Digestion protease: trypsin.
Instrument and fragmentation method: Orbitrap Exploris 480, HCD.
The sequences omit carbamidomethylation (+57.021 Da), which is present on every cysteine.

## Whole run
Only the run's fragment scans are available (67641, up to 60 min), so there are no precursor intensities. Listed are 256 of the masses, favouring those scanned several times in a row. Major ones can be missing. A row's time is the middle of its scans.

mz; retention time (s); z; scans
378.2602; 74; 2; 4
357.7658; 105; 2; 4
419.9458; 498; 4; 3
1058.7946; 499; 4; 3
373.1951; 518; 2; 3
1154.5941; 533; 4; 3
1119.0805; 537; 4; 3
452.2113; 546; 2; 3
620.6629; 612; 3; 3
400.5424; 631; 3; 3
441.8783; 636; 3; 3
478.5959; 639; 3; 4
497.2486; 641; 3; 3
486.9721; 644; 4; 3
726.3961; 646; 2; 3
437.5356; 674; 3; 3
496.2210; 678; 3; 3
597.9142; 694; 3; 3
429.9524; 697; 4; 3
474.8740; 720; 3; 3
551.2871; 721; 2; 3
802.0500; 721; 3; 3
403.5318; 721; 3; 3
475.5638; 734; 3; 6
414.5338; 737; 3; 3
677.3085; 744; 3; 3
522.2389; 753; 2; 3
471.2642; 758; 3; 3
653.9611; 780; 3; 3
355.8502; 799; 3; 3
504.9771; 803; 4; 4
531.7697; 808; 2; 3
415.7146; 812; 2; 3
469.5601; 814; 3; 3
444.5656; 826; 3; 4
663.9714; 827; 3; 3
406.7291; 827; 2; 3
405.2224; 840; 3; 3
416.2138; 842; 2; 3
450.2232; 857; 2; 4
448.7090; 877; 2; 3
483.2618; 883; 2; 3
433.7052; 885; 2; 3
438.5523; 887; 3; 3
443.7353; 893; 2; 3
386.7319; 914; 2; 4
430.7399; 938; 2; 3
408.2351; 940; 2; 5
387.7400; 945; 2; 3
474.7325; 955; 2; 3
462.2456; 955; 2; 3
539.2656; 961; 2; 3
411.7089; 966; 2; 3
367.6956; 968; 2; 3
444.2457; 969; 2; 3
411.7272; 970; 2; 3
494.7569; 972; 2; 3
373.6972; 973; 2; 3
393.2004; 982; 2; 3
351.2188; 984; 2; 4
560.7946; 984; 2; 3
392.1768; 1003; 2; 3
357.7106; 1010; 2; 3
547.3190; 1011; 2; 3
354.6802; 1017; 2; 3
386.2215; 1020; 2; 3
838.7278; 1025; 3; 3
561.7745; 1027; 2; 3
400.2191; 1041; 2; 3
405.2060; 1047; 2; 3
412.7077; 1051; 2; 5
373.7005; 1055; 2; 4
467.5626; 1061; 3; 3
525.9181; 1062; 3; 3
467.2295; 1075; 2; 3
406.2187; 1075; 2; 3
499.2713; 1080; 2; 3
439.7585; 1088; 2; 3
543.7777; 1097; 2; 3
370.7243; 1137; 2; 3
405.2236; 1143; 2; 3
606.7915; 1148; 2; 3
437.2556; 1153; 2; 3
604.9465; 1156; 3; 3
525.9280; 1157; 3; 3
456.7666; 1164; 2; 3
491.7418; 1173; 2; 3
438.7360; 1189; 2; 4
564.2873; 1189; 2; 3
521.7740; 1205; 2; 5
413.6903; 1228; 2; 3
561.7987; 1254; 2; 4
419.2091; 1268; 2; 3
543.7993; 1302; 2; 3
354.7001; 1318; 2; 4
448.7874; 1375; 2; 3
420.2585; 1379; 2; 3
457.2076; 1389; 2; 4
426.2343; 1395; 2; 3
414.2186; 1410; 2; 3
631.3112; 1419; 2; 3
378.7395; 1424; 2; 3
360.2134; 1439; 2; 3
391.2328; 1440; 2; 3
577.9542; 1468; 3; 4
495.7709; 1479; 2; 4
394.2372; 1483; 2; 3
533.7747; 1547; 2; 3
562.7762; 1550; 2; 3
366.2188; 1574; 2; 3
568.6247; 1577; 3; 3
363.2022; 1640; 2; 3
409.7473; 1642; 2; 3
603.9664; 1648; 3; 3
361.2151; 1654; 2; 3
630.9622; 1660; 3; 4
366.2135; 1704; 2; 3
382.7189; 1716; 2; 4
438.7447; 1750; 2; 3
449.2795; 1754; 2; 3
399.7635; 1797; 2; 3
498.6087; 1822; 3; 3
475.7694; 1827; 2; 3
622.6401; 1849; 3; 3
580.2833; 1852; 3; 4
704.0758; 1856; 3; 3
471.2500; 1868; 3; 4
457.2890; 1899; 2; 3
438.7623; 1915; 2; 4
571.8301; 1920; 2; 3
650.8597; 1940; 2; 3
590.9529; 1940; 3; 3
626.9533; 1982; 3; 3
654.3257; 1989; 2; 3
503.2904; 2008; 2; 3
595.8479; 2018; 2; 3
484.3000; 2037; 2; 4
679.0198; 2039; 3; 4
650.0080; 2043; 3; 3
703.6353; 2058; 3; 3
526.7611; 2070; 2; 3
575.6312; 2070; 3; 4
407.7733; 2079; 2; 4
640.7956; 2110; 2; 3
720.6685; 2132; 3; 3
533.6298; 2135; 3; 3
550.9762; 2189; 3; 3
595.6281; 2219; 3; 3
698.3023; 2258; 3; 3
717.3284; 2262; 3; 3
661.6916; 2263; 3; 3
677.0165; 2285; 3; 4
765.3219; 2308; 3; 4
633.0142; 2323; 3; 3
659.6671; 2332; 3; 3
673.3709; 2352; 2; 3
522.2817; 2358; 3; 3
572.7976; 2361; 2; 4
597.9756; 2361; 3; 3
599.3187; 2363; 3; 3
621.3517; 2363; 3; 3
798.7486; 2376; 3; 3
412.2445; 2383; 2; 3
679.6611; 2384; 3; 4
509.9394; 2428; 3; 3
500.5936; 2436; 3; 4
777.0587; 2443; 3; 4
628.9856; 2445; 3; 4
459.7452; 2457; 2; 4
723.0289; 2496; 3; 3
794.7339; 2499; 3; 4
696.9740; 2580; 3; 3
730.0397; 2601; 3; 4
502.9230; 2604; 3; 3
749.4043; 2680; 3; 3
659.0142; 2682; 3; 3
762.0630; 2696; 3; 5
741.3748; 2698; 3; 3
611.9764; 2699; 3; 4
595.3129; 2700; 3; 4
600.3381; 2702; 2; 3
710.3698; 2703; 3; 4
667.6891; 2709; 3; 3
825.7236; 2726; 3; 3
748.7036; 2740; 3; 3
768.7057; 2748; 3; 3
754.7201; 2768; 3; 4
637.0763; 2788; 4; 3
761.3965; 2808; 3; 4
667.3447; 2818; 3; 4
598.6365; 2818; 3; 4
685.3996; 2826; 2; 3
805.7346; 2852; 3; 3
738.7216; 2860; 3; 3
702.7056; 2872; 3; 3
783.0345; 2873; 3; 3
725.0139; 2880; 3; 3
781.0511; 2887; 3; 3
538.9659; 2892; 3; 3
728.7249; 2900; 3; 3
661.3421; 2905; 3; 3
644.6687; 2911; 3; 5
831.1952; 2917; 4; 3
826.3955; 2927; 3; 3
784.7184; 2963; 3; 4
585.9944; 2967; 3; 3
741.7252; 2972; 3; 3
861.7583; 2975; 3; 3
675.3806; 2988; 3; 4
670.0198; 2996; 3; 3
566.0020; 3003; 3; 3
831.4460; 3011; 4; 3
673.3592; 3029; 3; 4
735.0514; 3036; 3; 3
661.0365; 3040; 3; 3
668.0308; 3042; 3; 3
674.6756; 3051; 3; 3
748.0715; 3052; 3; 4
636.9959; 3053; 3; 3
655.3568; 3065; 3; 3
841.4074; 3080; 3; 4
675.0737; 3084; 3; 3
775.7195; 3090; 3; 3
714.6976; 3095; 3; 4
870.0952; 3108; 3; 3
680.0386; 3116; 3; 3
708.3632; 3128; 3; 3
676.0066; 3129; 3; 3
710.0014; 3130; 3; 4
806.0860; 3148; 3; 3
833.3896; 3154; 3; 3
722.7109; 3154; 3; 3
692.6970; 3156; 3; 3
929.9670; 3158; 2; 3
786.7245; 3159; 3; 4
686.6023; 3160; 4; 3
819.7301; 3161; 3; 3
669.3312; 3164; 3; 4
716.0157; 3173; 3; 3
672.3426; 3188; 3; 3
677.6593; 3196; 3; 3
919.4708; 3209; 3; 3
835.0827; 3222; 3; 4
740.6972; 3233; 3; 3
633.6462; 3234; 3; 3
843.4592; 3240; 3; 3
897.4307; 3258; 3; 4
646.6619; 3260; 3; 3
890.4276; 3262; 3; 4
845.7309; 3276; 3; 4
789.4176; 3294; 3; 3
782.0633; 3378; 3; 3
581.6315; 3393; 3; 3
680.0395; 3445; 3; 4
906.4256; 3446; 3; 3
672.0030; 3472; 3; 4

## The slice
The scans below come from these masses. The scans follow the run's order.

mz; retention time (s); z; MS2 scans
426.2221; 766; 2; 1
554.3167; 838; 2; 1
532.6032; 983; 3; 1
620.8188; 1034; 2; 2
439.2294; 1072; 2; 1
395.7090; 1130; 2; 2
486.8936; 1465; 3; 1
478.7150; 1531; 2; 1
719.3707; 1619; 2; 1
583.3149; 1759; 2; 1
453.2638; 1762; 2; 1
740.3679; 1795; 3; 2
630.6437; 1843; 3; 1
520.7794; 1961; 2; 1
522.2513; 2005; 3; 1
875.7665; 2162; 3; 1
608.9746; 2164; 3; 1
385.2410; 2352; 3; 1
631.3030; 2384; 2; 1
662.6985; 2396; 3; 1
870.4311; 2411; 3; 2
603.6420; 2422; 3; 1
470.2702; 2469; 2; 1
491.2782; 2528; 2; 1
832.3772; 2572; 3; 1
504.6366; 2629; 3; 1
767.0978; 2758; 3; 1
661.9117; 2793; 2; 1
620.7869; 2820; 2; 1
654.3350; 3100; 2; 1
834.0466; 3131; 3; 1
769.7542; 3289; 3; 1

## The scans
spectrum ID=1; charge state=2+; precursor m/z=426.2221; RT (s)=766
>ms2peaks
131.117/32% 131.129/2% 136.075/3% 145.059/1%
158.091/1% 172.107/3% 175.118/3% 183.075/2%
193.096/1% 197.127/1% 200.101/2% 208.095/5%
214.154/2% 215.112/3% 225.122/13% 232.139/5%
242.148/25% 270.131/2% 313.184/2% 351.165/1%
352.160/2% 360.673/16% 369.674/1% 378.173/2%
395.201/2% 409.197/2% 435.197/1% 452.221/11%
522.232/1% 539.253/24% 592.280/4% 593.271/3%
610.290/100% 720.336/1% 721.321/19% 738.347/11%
Fragment assignments: imm Y = 136.075, int. SG = 145.059, y1-NH3 = 158.091, int. QA-CO = 172.107, y1 = 175.118, int. QA = 200.101, a2 = 214.154, y2-NH3 = 215.112, b2-NH3 = 225.122, y2 = 232.139, b2 = 242.148, y5²⁺ = 270.131, b3 = 313.184, y7-H2O²⁺ = 360.673, y7²⁺ = 369.674, y3-NH3 = 378.173, y3 = 395.201, y4-NH3 = 435.197, y4 = 452.221, y5-NH3 = 522.232, y5 = 539.253, y6-H2O = 592.280, y6 = 610.290, y7-H2O = 720.336, y7-NH3 = 721.321, y7 = 738.347
Top hit: LQASGYGR
How sure: 99%

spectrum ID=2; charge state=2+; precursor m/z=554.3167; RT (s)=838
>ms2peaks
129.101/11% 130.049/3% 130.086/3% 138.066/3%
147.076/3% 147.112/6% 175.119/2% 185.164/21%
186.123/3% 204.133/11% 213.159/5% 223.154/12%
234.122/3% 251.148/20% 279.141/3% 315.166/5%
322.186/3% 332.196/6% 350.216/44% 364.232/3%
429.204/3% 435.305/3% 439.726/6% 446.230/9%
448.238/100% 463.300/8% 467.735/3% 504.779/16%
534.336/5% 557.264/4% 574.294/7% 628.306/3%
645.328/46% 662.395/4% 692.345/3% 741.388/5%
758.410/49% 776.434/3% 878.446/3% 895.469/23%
Fragment assignments: y1-H2O = 129.101, y1-NH3 = 130.086, y1 = 147.112, a2 = 185.164, y2-H2O = 186.123, y2 = 204.133, b2 = 213.159, int. LH-CO = 223.154, int. LH = 251.148, y3-NH3 = 315.166, int. HLA = 322.186, b3 = 350.216, int. LHL = 364.232, y4-NH3 = 429.204, a4 = 435.305, y8-NH3²⁺ = 439.726, y4 = 446.230, y8²⁺ = 448.238, b4 = 463.300, y9²⁺ = 504.779, b5 = 534.336, y5-NH3 = 557.264, y5 = 574.294, y6-NH3 = 628.306, y6 = 645.328, b6 = 662.395, y7-NH3 = 741.388, y7 = 758.410, b7 = 776.434, y8-NH3 = 878.446, y8 = 895.469
Top hit: VLHLAQNQGK
How sure: 99%

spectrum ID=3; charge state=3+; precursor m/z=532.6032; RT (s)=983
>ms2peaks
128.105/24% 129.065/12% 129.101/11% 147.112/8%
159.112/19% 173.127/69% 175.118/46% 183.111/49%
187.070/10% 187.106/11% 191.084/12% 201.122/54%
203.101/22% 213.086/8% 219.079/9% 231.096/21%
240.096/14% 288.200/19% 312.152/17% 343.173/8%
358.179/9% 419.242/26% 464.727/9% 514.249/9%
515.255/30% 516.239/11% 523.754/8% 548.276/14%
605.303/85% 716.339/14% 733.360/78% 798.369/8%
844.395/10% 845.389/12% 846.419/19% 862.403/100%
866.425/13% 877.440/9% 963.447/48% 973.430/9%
Fragment assignments: y1 = 147.112, y7-H2O²⁺ = 358.179, b10-NH3²⁺ = 515.255, b10²⁺ = 523.754, y5 = 548.276, y7-NH3 = 716.339, y7 = 733.360, b8-NH3 = 844.395, y8-NH3 = 845.389, y8 = 862.403, y9 = 963.447
Top hit: SSEKKATEGQGSEQK via the M+2 peak
How sure: 50%

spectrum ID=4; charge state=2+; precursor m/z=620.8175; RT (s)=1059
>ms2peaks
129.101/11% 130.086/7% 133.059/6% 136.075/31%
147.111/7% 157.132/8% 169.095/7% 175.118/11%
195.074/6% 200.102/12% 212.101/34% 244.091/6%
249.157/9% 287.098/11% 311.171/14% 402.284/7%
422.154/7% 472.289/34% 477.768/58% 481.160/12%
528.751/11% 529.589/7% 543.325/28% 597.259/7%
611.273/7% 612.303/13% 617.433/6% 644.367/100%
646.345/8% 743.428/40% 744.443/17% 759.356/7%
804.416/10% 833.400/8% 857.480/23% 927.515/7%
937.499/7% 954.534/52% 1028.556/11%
Fragment assignments: int. AP = 169.095, y1 = 175.118, int. NP = 212.101, b3 = 287.098, int. PNV = 311.171, y4 = 472.289, y9²⁺ = 477.768, b5-NH3 = 481.160, y5 = 543.325, b6 = 597.259, prec-NH3²⁺ = 612.303, y6 = 644.367, y7 = 743.428, y8 = 857.480, y9-NH3 = 937.499, y9 = 954.534
Top hit: DGNPNVTAPVTR
How sure: 99%

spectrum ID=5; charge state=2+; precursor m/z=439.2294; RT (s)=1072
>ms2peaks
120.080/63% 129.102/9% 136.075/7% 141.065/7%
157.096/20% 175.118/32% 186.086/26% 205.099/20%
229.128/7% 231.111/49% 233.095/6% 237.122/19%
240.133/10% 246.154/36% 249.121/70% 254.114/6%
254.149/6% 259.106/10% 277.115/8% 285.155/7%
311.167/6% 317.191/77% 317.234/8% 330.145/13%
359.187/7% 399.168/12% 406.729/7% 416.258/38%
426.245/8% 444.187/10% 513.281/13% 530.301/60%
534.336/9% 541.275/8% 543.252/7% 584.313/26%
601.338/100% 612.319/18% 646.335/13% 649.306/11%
Fragment assignments: imm F = 120.080, y1 = 175.118, int. AN = 186.086, y2-NH3 = 229.128, y2 = 246.154, a2 = 249.121, b2-H2O = 259.106, b2 = 277.115, int. ANV = 285.155, y3 = 317.191, b3-H2O = 330.145, y4 = 416.258, b4-H2O = 444.187, y5 = 530.301, b5-H2O = 543.252, y6-NH3 = 584.313, y6 = 601.338
Top hit: EFANVAAR
How sure: 99%

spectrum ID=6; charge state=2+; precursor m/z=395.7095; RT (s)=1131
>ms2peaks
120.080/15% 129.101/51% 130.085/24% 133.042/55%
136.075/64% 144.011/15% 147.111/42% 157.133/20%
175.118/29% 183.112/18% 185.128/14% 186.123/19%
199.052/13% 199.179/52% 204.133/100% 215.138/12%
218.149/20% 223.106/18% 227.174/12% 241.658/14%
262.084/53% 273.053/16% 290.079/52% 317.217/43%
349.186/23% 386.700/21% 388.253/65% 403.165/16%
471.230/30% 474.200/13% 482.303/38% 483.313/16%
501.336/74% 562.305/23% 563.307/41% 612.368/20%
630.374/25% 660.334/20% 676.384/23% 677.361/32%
Fragment assignments: y1-H2O = 129.101, y1-NH3 = 130.085, a1 = 133.042, y1 = 147.111, int. IA-CO = 157.133, int. IA = 185.128, y2-H2O = 186.123, y2 = 204.133, a2 = 262.084, b2 = 290.079, y3 = 317.217, prec-H2O²⁺ = 386.700, y4 = 388.253, b3 = 403.165, b4 = 474.200, y5 = 501.336, y6-H2O = 612.368, y6 = 630.374
Top hit: CEIALGK
How sure: 99%

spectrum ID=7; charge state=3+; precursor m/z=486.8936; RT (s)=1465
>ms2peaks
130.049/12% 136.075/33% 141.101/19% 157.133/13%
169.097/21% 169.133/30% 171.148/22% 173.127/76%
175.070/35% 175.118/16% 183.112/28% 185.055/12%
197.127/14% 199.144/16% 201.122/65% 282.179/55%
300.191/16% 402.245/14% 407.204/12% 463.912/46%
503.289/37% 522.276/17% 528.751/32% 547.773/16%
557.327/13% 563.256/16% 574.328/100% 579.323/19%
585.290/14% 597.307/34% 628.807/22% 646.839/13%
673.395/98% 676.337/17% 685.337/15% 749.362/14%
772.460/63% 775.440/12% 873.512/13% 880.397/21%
Fragment assignments: a2 = 175.070, y1 = 175.118, b2-H2O = 185.055, y6²⁺ = 407.204, y8²⁺ = 528.751, y4 = 563.256, y9²⁺ = 585.290, y10²⁺ = 628.807, y5 = 676.337
Top hit: DSSINEHIEQMR
How sure: 99%

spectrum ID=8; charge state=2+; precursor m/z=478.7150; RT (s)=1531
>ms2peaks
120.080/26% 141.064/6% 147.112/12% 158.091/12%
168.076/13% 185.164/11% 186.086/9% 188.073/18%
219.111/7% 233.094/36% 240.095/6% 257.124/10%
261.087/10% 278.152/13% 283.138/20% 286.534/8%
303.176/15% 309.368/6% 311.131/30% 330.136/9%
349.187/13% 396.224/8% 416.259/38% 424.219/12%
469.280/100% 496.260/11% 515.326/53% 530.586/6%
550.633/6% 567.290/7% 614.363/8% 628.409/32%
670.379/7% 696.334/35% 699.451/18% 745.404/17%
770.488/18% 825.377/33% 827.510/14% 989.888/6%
Fragment assignments: imm F = 120.080, y1 = 147.112, a2 = 233.094, b2 = 261.087, y2 = 278.152, y3 = 349.187, y4 = 496.260, y5 = 567.290, y6 = 696.334, y7 = 825.377
Top hit: MEEAFAMK
How sure: 99%

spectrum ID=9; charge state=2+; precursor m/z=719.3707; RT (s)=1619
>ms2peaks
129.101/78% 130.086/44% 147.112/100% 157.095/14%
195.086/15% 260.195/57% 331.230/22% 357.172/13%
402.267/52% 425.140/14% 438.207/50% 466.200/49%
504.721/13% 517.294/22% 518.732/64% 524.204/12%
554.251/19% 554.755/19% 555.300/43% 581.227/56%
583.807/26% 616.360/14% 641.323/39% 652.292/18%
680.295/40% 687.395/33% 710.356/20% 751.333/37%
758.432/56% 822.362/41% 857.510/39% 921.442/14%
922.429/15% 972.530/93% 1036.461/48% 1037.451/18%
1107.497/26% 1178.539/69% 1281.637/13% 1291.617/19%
Fragment assignments: a2 = 129.101, y1-NH3 = 130.086, y1 = 147.112, b2 = 157.095, int. GH = 195.086, y2 = 260.195, y3 = 331.230, int. DVAA = 357.172, y4 = 402.267, int. DGHD = 425.140, a5 = 438.207, b5 = 466.200, y5 = 517.294, b11²⁺ = 518.732, b12²⁺ = 554.251, b12²⁺ iso1 = 554.755, y11²⁺ = 555.300, b6 = 581.227, y12²⁺ = 583.807, y6 = 616.360, y13²⁺ = 641.323, b7 = 680.295, y7 = 687.395, prec-H2O²⁺ = 710.356, b8 = 751.333, y8 = 758.432, b9 = 822.362, y9 = 857.510, b10 = 921.442, y10 = 972.530, b11 = 1036.461, b12 = 1107.497, b13 = 1178.539, y13 = 1281.637, b14 = 1291.617
Top hit: GVDGHDVAAVDAAIK
How sure: 99%

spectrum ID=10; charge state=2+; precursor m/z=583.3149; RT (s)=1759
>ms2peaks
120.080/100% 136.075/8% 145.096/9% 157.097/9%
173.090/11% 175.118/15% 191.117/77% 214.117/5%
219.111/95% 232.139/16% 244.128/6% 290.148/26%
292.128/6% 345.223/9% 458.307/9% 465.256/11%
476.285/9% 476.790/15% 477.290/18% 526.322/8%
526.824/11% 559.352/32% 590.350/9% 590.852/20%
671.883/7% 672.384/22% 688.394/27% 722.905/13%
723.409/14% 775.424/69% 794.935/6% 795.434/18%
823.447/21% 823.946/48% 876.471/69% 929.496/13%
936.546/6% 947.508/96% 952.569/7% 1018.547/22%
Fragment assignments: imm F = 120.080, int. AT-CO = 145.096, int. AT = 173.090, y1 = 175.118, a2 = 191.117, b2 = 219.111, y2 = 232.139, int. AAT = 244.128, b3 = 290.148, y3 = 345.223, y4 = 458.307, y9-H2O²⁺ = 465.256, y5 = 559.352, y6 = 688.394, y7 = 775.424, y8 = 876.471, y9-H2O = 929.496, y9 = 947.508, y10 = 1018.547
Top hit: FAATSETLIGR
How sure: 99%

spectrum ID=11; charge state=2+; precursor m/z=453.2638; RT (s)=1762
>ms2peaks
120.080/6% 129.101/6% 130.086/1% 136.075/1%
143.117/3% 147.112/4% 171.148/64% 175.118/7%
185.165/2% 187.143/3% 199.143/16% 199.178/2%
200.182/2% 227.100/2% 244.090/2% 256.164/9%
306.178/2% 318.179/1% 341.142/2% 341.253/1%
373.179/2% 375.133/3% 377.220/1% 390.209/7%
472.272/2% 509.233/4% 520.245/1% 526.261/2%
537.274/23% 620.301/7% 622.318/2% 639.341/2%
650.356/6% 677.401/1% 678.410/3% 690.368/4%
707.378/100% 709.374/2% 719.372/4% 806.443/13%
Fragment assignments: imm F = 120.080, a2 = 171.148, y1 = 175.118, b2 = 199.143, b3 = 256.164, int. GLF = 318.179, y3-NH3 = 373.179, y3 = 390.209, y4-NH3 = 520.245, y4 = 537.274, y5 = 650.356, y6 = 707.378, y7 = 806.443
Top hit: VVGLFSQR
How sure: 99%

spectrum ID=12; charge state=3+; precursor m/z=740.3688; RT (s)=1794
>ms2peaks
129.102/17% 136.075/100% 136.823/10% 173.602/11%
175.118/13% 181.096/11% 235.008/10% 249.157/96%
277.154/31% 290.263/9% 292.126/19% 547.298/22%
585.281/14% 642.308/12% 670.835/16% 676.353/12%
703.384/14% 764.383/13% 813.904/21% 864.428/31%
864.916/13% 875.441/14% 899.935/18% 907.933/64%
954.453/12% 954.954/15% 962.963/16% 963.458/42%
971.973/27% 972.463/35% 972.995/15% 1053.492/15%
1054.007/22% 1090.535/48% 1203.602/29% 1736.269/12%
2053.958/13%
Fragment assignments: imm Y = 136.075, y1 = 175.118, a2 = 249.157, b2 = 277.154, int. YQ = 292.126, y5 = 547.298, y13²⁺ = 670.835, y7 = 703.384, y16²⁺ = 813.904, y17²⁺ = 864.428, y9 = 875.441, y18²⁺ = 907.933, y19-H2O²⁺ = 962.963, y19-NH3²⁺ = 963.458, y19²⁺ = 971.973, y20²⁺ = 1053.492, y11 = 1090.535, y12 = 1203.602
Top hit: IYQSTTNAHINTGDGVGMALR
How sure: 99%

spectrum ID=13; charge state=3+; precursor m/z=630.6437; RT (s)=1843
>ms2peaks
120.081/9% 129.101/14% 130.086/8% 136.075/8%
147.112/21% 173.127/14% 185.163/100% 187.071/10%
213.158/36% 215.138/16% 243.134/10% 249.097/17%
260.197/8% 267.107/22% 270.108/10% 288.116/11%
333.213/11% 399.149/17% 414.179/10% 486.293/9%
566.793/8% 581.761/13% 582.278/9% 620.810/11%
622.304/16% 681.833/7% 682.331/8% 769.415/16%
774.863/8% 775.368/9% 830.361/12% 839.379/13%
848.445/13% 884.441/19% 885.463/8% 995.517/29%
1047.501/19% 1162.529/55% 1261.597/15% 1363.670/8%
Fragment assignments: y1-H2O = 129.101, y1-NH3 = 130.086, imm Y = 136.075, y1 = 147.112, a2 = 185.163, int. EG = 187.071, b2 = 213.158, y4-NH3²⁺ = 215.138, int. LE = 243.134, int. EH-H2O = 249.097, int. EH = 267.107, int. GET-H2O = 270.108, int. GET = 288.116, y3 = 333.213, y7 = 769.415, y14²⁺ = 774.863, y14²⁺ iso1 = 775.368, y15²⁺ = 839.379, y8 = 884.441, y9 = 1047.501, y10 = 1162.529, y11 = 1261.597
Top hit: VLEGETVDYDGEHISVK
How sure: 99%

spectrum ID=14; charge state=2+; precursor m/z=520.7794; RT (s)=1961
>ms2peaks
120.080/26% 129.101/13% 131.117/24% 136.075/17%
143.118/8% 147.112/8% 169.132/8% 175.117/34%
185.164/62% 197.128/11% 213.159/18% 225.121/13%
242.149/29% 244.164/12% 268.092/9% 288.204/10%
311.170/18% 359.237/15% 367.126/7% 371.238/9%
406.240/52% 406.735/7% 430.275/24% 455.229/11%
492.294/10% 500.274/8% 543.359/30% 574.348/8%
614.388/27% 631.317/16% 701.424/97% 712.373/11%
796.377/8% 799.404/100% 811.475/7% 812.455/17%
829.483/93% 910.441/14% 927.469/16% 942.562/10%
Fragment assignments: imm F = 120.080, imm Y = 136.075, y1 = 175.117, b2-NH3 = 225.121, b2 = 242.149, y2 = 288.204, b3-H2O = 311.170, y8-H2O²⁺ = 455.229, y4 = 492.294, y6 = 712.373, y7 = 799.404, y8-NH3 = 910.441, y8 = 927.469
Top hit: IQSGYFGLR
How sure: 95%
Further peaks fit a co-eluting peptide: VLQSALAAIR (2+, m/z 521.32): b2 = 213.159, y3 = 359.237, y4 = 430.275, y5 = 543.359, y7 = 701.424, y8 = 829.483

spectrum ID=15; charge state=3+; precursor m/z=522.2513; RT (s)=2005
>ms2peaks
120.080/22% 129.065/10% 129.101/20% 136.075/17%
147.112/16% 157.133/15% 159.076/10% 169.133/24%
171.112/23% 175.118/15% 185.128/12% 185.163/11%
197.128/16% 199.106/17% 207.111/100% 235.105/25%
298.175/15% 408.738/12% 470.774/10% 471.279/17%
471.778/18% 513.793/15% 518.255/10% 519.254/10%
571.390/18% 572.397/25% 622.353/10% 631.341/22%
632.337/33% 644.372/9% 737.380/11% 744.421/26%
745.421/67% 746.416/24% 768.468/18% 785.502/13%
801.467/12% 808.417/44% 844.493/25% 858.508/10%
Fragment assignments: nothing assigned
Top hit: no reliable match

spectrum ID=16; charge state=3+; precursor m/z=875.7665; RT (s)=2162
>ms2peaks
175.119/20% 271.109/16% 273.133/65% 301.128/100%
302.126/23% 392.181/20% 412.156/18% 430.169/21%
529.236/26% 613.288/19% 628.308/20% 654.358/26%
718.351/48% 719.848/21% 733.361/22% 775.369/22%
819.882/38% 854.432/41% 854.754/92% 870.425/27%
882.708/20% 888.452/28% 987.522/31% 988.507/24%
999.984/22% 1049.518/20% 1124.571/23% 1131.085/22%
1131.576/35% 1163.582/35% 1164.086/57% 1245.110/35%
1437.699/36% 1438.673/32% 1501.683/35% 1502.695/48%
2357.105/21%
Fragment assignments: y1 = 175.119, a2 = 273.133, b2 = 301.128, int. YEV = 392.181, b3-H2O = 412.156, b3 = 430.169, b4 = 529.236, b5 = 628.308, y6 = 718.351, b6 = 775.369, y14²⁺ = 819.882, b7 = 888.452, b8 = 987.522, b9 = 1124.571, y13 = 1501.683, y13 iso1 = 1502.695
Top hit: HYEVVFIVHPDQSEQVPAM[Oxidation]VER
How sure: 90%

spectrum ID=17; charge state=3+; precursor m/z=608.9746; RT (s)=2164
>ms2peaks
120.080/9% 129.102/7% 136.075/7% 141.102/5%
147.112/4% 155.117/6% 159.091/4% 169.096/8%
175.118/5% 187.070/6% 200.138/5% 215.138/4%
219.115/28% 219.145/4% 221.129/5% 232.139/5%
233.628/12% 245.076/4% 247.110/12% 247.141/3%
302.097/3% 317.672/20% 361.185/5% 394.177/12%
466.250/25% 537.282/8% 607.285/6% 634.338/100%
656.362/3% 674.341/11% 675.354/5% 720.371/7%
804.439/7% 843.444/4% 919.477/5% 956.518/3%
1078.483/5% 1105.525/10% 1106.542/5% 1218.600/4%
Fragment assignments: imm F = 120.080, int. PA-CO = 141.102, int. PA = 169.096, y1 = 175.118, int. GE = 187.070, a2 = 219.115, y2 = 232.139, y4²⁺ = 233.628, int. ED = 245.076, b2 = 247.110, int. VF = 247.141, int. GED = 302.097, y6²⁺ = 317.672, int. FVN = 361.185, b3 = 394.177, y4 = 466.250, y5 = 537.282, b5 = 607.285, y6 = 634.338, b6 = 720.371, y8 = 804.439, y9 = 919.477, b10 = 1078.483, y11 = 1105.525, y12 = 1218.600
Top hit: M[Oxidation]VFVNLGEDGLPAPHGR
How sure: 99%

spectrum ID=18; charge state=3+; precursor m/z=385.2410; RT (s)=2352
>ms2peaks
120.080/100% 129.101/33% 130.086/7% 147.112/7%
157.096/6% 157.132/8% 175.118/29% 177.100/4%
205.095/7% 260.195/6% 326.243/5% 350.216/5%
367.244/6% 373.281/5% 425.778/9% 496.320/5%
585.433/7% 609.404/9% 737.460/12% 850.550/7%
Fragment assignments: imm F = 120.080, y1-H2O = 129.101, y1-NH3 = 130.086, y1 = 147.112, int. GV = 157.096, a2 = 177.100, b2 = 205.095, y2 = 260.195, int. IHV = 350.216, y7²⁺ = 425.778, y4 = 496.320, y5 = 609.404, y6 = 737.460, y7 = 850.550
Top hit: FGVLQIHVLK
How sure: 99%

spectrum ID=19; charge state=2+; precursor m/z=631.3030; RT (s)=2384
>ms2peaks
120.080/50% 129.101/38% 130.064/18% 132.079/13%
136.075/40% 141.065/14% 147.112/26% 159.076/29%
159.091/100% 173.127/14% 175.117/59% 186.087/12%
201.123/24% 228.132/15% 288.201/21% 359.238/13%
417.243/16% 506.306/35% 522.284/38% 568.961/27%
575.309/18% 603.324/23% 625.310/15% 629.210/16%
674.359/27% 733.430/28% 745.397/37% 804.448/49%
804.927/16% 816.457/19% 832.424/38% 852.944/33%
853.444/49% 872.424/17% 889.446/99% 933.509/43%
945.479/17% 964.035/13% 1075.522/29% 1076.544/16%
Fragment assignments: a2 = 159.076, imm W = 159.091, y1 = 175.117, y2 = 288.201, y3 = 417.243, y4 = 603.324, y5 = 674.359, y6 = 745.397, y7 = 832.424, y8-NH3 = 872.424, y8 = 889.446, y9 = 1075.522
Top hit: GEWGSAAWELR
How sure: 99%

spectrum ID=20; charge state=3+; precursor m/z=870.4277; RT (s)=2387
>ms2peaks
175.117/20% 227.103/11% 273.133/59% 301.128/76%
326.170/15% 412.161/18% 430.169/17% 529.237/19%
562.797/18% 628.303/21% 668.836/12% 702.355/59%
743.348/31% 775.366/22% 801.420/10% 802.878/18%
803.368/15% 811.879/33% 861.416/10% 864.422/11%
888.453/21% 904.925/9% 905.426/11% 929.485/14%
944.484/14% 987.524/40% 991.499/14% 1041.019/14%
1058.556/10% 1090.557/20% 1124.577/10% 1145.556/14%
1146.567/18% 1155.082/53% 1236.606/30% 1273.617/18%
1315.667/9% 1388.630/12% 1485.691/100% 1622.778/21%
Against scan 16, this peptide measures about 16.02 Da lighter. Shared peaks include that scan's b3, b4, b5, b6, b7, b8, b9 and y1. Moved by the same mass, divided by the ion's charge: scan 16's y13 to 1485.691, y14²⁺ to 811.879.
Fragment assignments: y1 = 175.117, a2 = 273.133, b2 = 301.128, b3-H2O = 412.161, b3 = 430.169, b4 = 529.237, b9²⁺ = 562.797, b5 = 628.303, b11²⁺ = 668.836, y6 = 702.355, y13²⁺ = 743.348, b6 = 775.366, y7 = 801.420, y14-H2O²⁺ = 802.878, y14-NH3²⁺ = 803.368, y14²⁺ = 811.879, y15²⁺ = 861.416, prec-H2O³⁺ = 864.422, b7 = 888.453, b15²⁺ = 904.925, b15²⁺ iso1 = 905.426, y8 = 929.485, b8 = 987.524, y17²⁺ = 991.499, y18²⁺ = 1041.019, y19²⁺ = 1090.557, b9 = 1124.577, y10 = 1145.556, y20-NH3²⁺ = 1146.567, y20²⁺ = 1155.082, y21²⁺ = 1236.606, y11 = 1273.617, y12 = 1388.630, y13 = 1485.691, y14 = 1622.778
Top hit: HYEVVFIVHPDQSEQVPAMVER
How sure: 90%

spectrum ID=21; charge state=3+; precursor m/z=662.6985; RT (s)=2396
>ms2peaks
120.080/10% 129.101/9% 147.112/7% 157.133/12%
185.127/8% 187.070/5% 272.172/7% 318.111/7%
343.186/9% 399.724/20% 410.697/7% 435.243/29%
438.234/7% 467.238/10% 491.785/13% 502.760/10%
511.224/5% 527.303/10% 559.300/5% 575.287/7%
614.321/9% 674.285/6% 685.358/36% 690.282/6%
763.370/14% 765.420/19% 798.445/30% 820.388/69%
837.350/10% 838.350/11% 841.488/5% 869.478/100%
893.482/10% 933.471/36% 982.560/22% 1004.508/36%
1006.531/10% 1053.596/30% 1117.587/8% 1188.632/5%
Fragment assignments: y1-H2O = 129.101, y1 = 147.112, int. AL-CO = 157.133, int. AL = 185.127, int. DA = 187.070, b6²⁺ = 343.186, b7²⁺ = 399.724, y8²⁺ = 410.697, b8²⁺ = 435.243, y4 = 438.234, y9²⁺ = 467.238, b9²⁺ = 491.785, y10²⁺ = 502.760, b10²⁺ = 527.303, y11²⁺ = 559.300, y5 = 575.287, b5 = 614.321, b6 = 685.358, y7 = 763.370, b7 = 798.445, y8 = 820.388, a8 = 841.488, b8 = 869.478, y9 = 933.471, b9 = 982.560, y10 = 1004.508, b10 = 1053.596, y11 = 1117.587, y12 = 1188.632
Top hit: RTQLDALAIAIGTSHGAYK
How sure: 99%

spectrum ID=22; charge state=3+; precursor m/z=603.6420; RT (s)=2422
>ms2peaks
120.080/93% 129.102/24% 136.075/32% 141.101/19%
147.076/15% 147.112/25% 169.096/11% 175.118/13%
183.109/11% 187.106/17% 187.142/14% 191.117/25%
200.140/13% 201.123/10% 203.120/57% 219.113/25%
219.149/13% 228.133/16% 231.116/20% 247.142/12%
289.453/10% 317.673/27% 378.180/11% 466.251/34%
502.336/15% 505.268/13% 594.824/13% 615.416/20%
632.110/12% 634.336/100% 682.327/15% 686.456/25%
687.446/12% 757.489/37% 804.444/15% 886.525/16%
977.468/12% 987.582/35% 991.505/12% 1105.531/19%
Relative to scan 17, the neutral mass is about 16.00 Da lighter. Shared peaks include scan 17's y1, y4, y6, y6²⁺, y8 and y11. Shifted by that mass: scan 17's b2 to 231.116, b3 to 378.180.
Fragment assignments: imm F = 120.080, int. PA-CO = 141.101, int. PA = 169.096, y1 = 175.118, int. NL-CO = 200.140, a2 = 203.120, int. VF-CO = 219.149, int. NL = 228.133, b2 = 231.116, int. VF = 247.142, y6²⁺ = 317.673, b3 = 378.180, y4 = 466.251, y6 = 634.336, y8 = 804.444, y11 = 1105.531
Top hit: MVFVNLGEDGLPAPHGR
How sure: 90%

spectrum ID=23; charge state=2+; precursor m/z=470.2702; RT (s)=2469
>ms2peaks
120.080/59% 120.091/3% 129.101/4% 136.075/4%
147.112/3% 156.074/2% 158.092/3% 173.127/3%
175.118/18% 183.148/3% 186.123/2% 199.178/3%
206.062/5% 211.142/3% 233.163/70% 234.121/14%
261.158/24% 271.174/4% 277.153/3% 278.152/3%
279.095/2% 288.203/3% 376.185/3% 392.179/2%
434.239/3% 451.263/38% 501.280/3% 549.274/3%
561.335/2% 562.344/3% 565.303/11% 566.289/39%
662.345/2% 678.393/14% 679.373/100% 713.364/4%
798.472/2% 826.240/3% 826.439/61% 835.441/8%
Fragment assignments: imm F = 120.080, imm Y = 136.075, y1-NH3 = 158.092, y1 = 175.118, a2 = 233.163, b2 = 261.158, y2-NH3 = 271.174, int. YL = 277.153, int. DY = 279.095, y2 = 288.203, int. FID = 376.185, int. IDY = 392.179, y3-NH3 = 434.239, y3 = 451.263, y4 = 566.289, y5-NH3 = 662.345, y5 = 679.373, y6 = 826.439
Top hit: IFIDYLR
How sure: 99%

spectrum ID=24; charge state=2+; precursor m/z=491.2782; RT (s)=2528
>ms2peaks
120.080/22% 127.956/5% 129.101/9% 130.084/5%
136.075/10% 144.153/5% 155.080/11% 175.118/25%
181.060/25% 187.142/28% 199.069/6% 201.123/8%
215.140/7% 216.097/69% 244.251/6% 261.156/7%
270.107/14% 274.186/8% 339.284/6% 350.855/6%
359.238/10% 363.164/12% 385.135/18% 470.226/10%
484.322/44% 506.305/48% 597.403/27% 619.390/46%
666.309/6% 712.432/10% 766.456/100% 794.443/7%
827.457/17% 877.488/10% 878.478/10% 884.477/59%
Fragment assignments: imm F = 120.080, y1 = 175.118, b2-NH3 = 199.069, b2 = 216.097, int. FL = 261.156, y3 = 359.238, b3 = 363.164, y4 = 506.305, y5 = 619.390, y6 = 766.456, y7-NH3 = 877.488
Top hit: SQFLFLAR
How sure: 99%

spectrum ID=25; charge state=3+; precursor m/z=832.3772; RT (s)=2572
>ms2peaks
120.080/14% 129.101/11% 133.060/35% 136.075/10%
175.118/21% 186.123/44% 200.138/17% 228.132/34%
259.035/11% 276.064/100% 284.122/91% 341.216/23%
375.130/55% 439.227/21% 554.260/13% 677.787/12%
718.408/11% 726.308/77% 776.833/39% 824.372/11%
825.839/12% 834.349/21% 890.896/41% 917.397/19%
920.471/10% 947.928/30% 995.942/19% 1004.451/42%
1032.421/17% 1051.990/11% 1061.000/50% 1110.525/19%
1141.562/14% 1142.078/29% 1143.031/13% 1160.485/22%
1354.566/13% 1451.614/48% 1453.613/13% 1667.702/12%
Fragment assignments: imm F = 120.080, imm Y = 136.075, y1 = 175.118, int. IN-CO = 200.138, int. IN = 228.132, b2 = 276.064, int. INL = 341.216, b3 = 375.130, y3 = 439.227, y4 = 554.260, y11²⁺ = 677.787, y12²⁺ = 726.308, y13²⁺ = 776.833, y14-NH3²⁺ = 825.839, y14²⁺ = 834.349, y15²⁺ = 890.896, y7 = 917.397, y17-NH3²⁺ = 995.942, y17²⁺ = 1004.451, y8 = 1032.421, y18-H2O²⁺ = 1051.990, y18²⁺ = 1061.000, y19²⁺ = 1110.525, b10 = 1141.562, y9 = 1160.485, y11 = 1354.566, y12 = 1451.614, y14 = 1667.702
Top hit: DCVINLLDTPGHQDFSEDTYR
How sure: 99%

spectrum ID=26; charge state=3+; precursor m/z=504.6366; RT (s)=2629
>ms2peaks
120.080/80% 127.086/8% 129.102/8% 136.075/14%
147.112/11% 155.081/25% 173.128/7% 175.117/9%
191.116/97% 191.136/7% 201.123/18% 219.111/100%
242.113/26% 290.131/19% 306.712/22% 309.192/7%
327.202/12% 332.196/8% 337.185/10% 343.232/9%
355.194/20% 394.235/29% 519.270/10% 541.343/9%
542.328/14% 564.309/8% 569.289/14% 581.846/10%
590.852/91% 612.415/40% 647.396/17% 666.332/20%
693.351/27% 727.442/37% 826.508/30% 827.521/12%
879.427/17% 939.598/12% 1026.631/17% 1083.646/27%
Fragment assignments: imm F = 120.080, int. PG-CO = 127.086, y1-H2O = 129.102, y1 = 147.112, int. PG = 155.081, int. SL-CO = 173.128, a2 = 191.116, int. SL = 201.123, b2 = 219.111, int. PGS = 242.113, y5²⁺ = 306.712, b3 = 332.196, y3 = 343.232, int. LPGS = 355.194, y11³⁺ = 394.235, y10²⁺ = 542.328, int. PGSLVD = 569.289, y11-H2O²⁺ = 581.846, y11²⁺ = 590.852, y5 = 612.415, y12²⁺ = 647.396, y6 = 727.442, y7 = 826.508, y8 = 939.598, y9 = 1026.631, y10 = 1083.646
Top hit: AFLPGSLVDLRPVK
How sure: 99%

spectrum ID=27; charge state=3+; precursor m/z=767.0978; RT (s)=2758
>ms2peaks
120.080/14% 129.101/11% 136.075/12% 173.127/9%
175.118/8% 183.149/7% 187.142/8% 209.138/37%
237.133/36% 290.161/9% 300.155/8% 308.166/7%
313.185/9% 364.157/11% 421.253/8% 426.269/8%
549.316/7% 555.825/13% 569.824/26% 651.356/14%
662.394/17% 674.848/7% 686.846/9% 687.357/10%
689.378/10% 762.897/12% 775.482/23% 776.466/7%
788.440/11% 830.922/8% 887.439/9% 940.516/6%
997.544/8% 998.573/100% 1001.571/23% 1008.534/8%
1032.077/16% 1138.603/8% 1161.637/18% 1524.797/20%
Fragment assignments: imm Y = 136.075, y1 = 175.118, a2 = 209.138, b2 = 237.133, b3-H2O = 290.161, b3 = 308.166, int. ALQ = 313.185, int. PEH = 364.157, b4 = 421.253, int. ALQI = 426.269, b5 = 549.316, b10²⁺ = 569.824, b11²⁺ = 651.356, b6 = 662.394, y6 = 689.378, y13²⁺ = 762.897, b7 = 775.482, y7 = 788.440, b18-H2O²⁺ = 997.544, y9 = 998.573, b9 = 1001.571, y18²⁺ = 1032.077, y10 = 1161.637, y13 = 1524.797
Top hit: HVALQILPEHYPIVGACLLR
How sure: 99%

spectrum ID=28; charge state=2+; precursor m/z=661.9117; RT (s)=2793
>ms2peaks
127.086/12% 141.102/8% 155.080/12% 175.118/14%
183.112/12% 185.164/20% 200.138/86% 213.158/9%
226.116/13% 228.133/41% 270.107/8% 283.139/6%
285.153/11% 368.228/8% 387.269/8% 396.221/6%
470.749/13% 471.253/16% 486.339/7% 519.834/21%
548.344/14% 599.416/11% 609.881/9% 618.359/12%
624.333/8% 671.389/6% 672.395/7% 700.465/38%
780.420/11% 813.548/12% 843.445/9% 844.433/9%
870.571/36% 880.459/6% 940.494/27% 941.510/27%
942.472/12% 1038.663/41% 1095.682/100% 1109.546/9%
Fragment assignments: int. GP-CO = 127.086, int. GP = 155.080, y1 = 175.118, int. LV-CO = 185.164, a2 = 200.138, int. LV = 213.158, int. GPA = 226.116, b2 = 228.133, int. GPAG = 283.139, b3 = 285.153, y3 = 387.269, y4 = 486.339, y10²⁺ = 519.834, y11²⁺ = 548.344, y5 = 599.416, y6 = 700.465, y7 = 813.548, y8 = 870.571, y10 = 1038.663, y11 = 1095.682
Top hit: NIGPAGLTLVIVR
How sure: 99%

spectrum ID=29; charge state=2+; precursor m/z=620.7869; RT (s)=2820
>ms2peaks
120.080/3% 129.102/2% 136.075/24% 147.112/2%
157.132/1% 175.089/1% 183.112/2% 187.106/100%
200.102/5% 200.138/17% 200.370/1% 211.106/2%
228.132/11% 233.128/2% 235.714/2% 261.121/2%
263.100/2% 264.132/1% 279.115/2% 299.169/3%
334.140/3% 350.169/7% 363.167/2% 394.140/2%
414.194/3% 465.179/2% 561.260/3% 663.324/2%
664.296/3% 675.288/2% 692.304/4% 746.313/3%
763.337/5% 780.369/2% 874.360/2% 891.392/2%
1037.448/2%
Fragment assignments: imm F = 120.080, imm Y = 136.075, y2 = 187.106, int. AQ = 200.102, a2 = 200.138, b2-NH3 = 211.106, b2 = 228.132, int. YP-CO = 233.128, int. YP = 261.121, int. DF = 263.100, int. FM = 279.115, b3 = 299.169, int. ADF = 334.140, y3 = 350.169, int. DFM = 394.140, b4 = 414.194, int. ADFM = 465.179, b5 = 561.260, b6 = 692.304, b7-NH3 = 746.313, b7 = 763.337, b8-NH3 = 874.360, b8 = 891.392
Top hit: NLADFMAQYPA
How sure: 99%

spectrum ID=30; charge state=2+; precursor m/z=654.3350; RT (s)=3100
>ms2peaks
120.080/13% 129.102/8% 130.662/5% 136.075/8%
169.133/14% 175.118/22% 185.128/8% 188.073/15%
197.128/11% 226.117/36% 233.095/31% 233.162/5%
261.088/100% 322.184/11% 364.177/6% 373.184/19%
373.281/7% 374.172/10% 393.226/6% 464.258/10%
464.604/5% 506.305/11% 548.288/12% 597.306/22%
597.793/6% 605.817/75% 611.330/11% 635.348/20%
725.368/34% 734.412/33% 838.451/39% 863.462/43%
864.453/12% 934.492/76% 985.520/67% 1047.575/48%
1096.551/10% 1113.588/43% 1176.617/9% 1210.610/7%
Fragment assignments: imm F = 120.080, y1 = 175.118, int. LA = 185.128, a2 = 233.095, b2 = 261.088, y2 = 322.184, b3 = 374.172, y4 = 506.305, y5 = 635.348, y6 = 734.412, y7 = 863.462, y8 = 934.492, y9 = 1047.575, y10 = 1176.617
Top hit: MELAEVEALFR
How sure: 99%

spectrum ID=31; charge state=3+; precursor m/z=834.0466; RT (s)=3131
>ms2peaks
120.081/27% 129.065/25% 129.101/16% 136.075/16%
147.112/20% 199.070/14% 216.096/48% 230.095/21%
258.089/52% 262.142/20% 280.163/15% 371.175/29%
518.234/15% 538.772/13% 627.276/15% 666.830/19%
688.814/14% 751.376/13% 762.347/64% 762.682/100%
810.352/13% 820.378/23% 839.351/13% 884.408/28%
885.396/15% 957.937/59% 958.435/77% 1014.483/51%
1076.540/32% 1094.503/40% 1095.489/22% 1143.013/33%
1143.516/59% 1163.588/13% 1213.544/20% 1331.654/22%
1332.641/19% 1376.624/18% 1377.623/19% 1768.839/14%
Fragment assignments: imm F = 120.081, y1-H2O = 129.101, imm Y = 136.075, y1 = 147.112, b2-NH3 = 199.070, b2 = 216.096, y2 = 262.142, int. PCL = 371.175, y5 = 627.276, y11²⁺ = 688.814, y18³⁺ = 762.347, y18³⁺ iso1 = 762.682, y7 = 839.351, y14²⁺ = 884.408, y15²⁺ = 957.937, y15²⁺ iso1 = 958.435, y16²⁺ = 1014.483, y17²⁺ = 1094.503, y18²⁺ = 1143.013, y18²⁺ iso1 = 1143.516, y10 = 1213.544, y11 = 1376.624, y11 iso1 = 1377.623
Top hit: TNPCLFEYVYFARPDSFMDK
How sure: 99%

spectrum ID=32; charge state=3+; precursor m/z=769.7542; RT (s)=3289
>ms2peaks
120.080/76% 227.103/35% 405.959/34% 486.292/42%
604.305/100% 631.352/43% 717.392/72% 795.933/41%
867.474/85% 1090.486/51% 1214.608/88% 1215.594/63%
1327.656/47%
Fragment assignments: b5 = 604.305, y6 = 631.352, b6 = 717.392, y15²⁺ = 795.933, y8 = 867.474, b11 = 1214.608
Top hit: [Gln->pyro-Glu]-QLIEHLPDGLDILVHNAGITR
How sure: 90%

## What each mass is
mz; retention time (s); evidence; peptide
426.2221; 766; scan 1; LQASGYGR
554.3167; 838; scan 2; VLHLAQNQGK
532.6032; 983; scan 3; SSEKKATEGQGSEQK via the M+2 peak (only a guess)
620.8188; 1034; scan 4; DGNPNVTAPVTR
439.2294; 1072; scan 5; EFANVAAR
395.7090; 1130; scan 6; CEIALGK
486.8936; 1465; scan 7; DSSINEHIEQMR
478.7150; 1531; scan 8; MEEAFAMK
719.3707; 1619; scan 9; GVDGHDVAAVDAAIK
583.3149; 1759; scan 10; FAATSETLIGR
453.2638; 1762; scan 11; VVGLFSQR
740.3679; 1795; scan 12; IYQSTTNAHINTGDGVGMALR
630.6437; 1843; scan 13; VLEGETVDYDGEHISVK
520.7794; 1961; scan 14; IQSGYFGLR
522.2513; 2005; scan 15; unknown
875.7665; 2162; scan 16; HYEVVFIVHPDQSEQVPAM[Oxidation]VER
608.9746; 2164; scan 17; M[Oxidation]VFVNLGEDGLPAPHGR
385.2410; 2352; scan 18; FGVLQIHVLK
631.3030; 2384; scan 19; GEWGSAAWELR
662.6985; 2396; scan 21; RTQLDALAIAIGTSHGAYK
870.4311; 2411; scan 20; HYEVVFIVHPDQSEQVPAMVER
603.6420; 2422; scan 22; MVFVNLGEDGLPAPHGR
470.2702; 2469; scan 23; IFIDYLR
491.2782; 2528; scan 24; SQFLFLAR
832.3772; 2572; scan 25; DCVINLLDTPGHQDFSEDTYR
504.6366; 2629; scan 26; AFLPGSLVDLRPVK
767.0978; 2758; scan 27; HVALQILPEHYPIVGACLLR
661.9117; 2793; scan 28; NIGPAGLTLVIVR
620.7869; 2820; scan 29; NLADFMAQYPA
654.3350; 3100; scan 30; MELAEVEALFR
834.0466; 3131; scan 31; TNPCLFEYVYFARPDSFMDK
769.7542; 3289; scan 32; [Gln->pyro-Glu]-QLIEHLPDGLDILVHNAGITR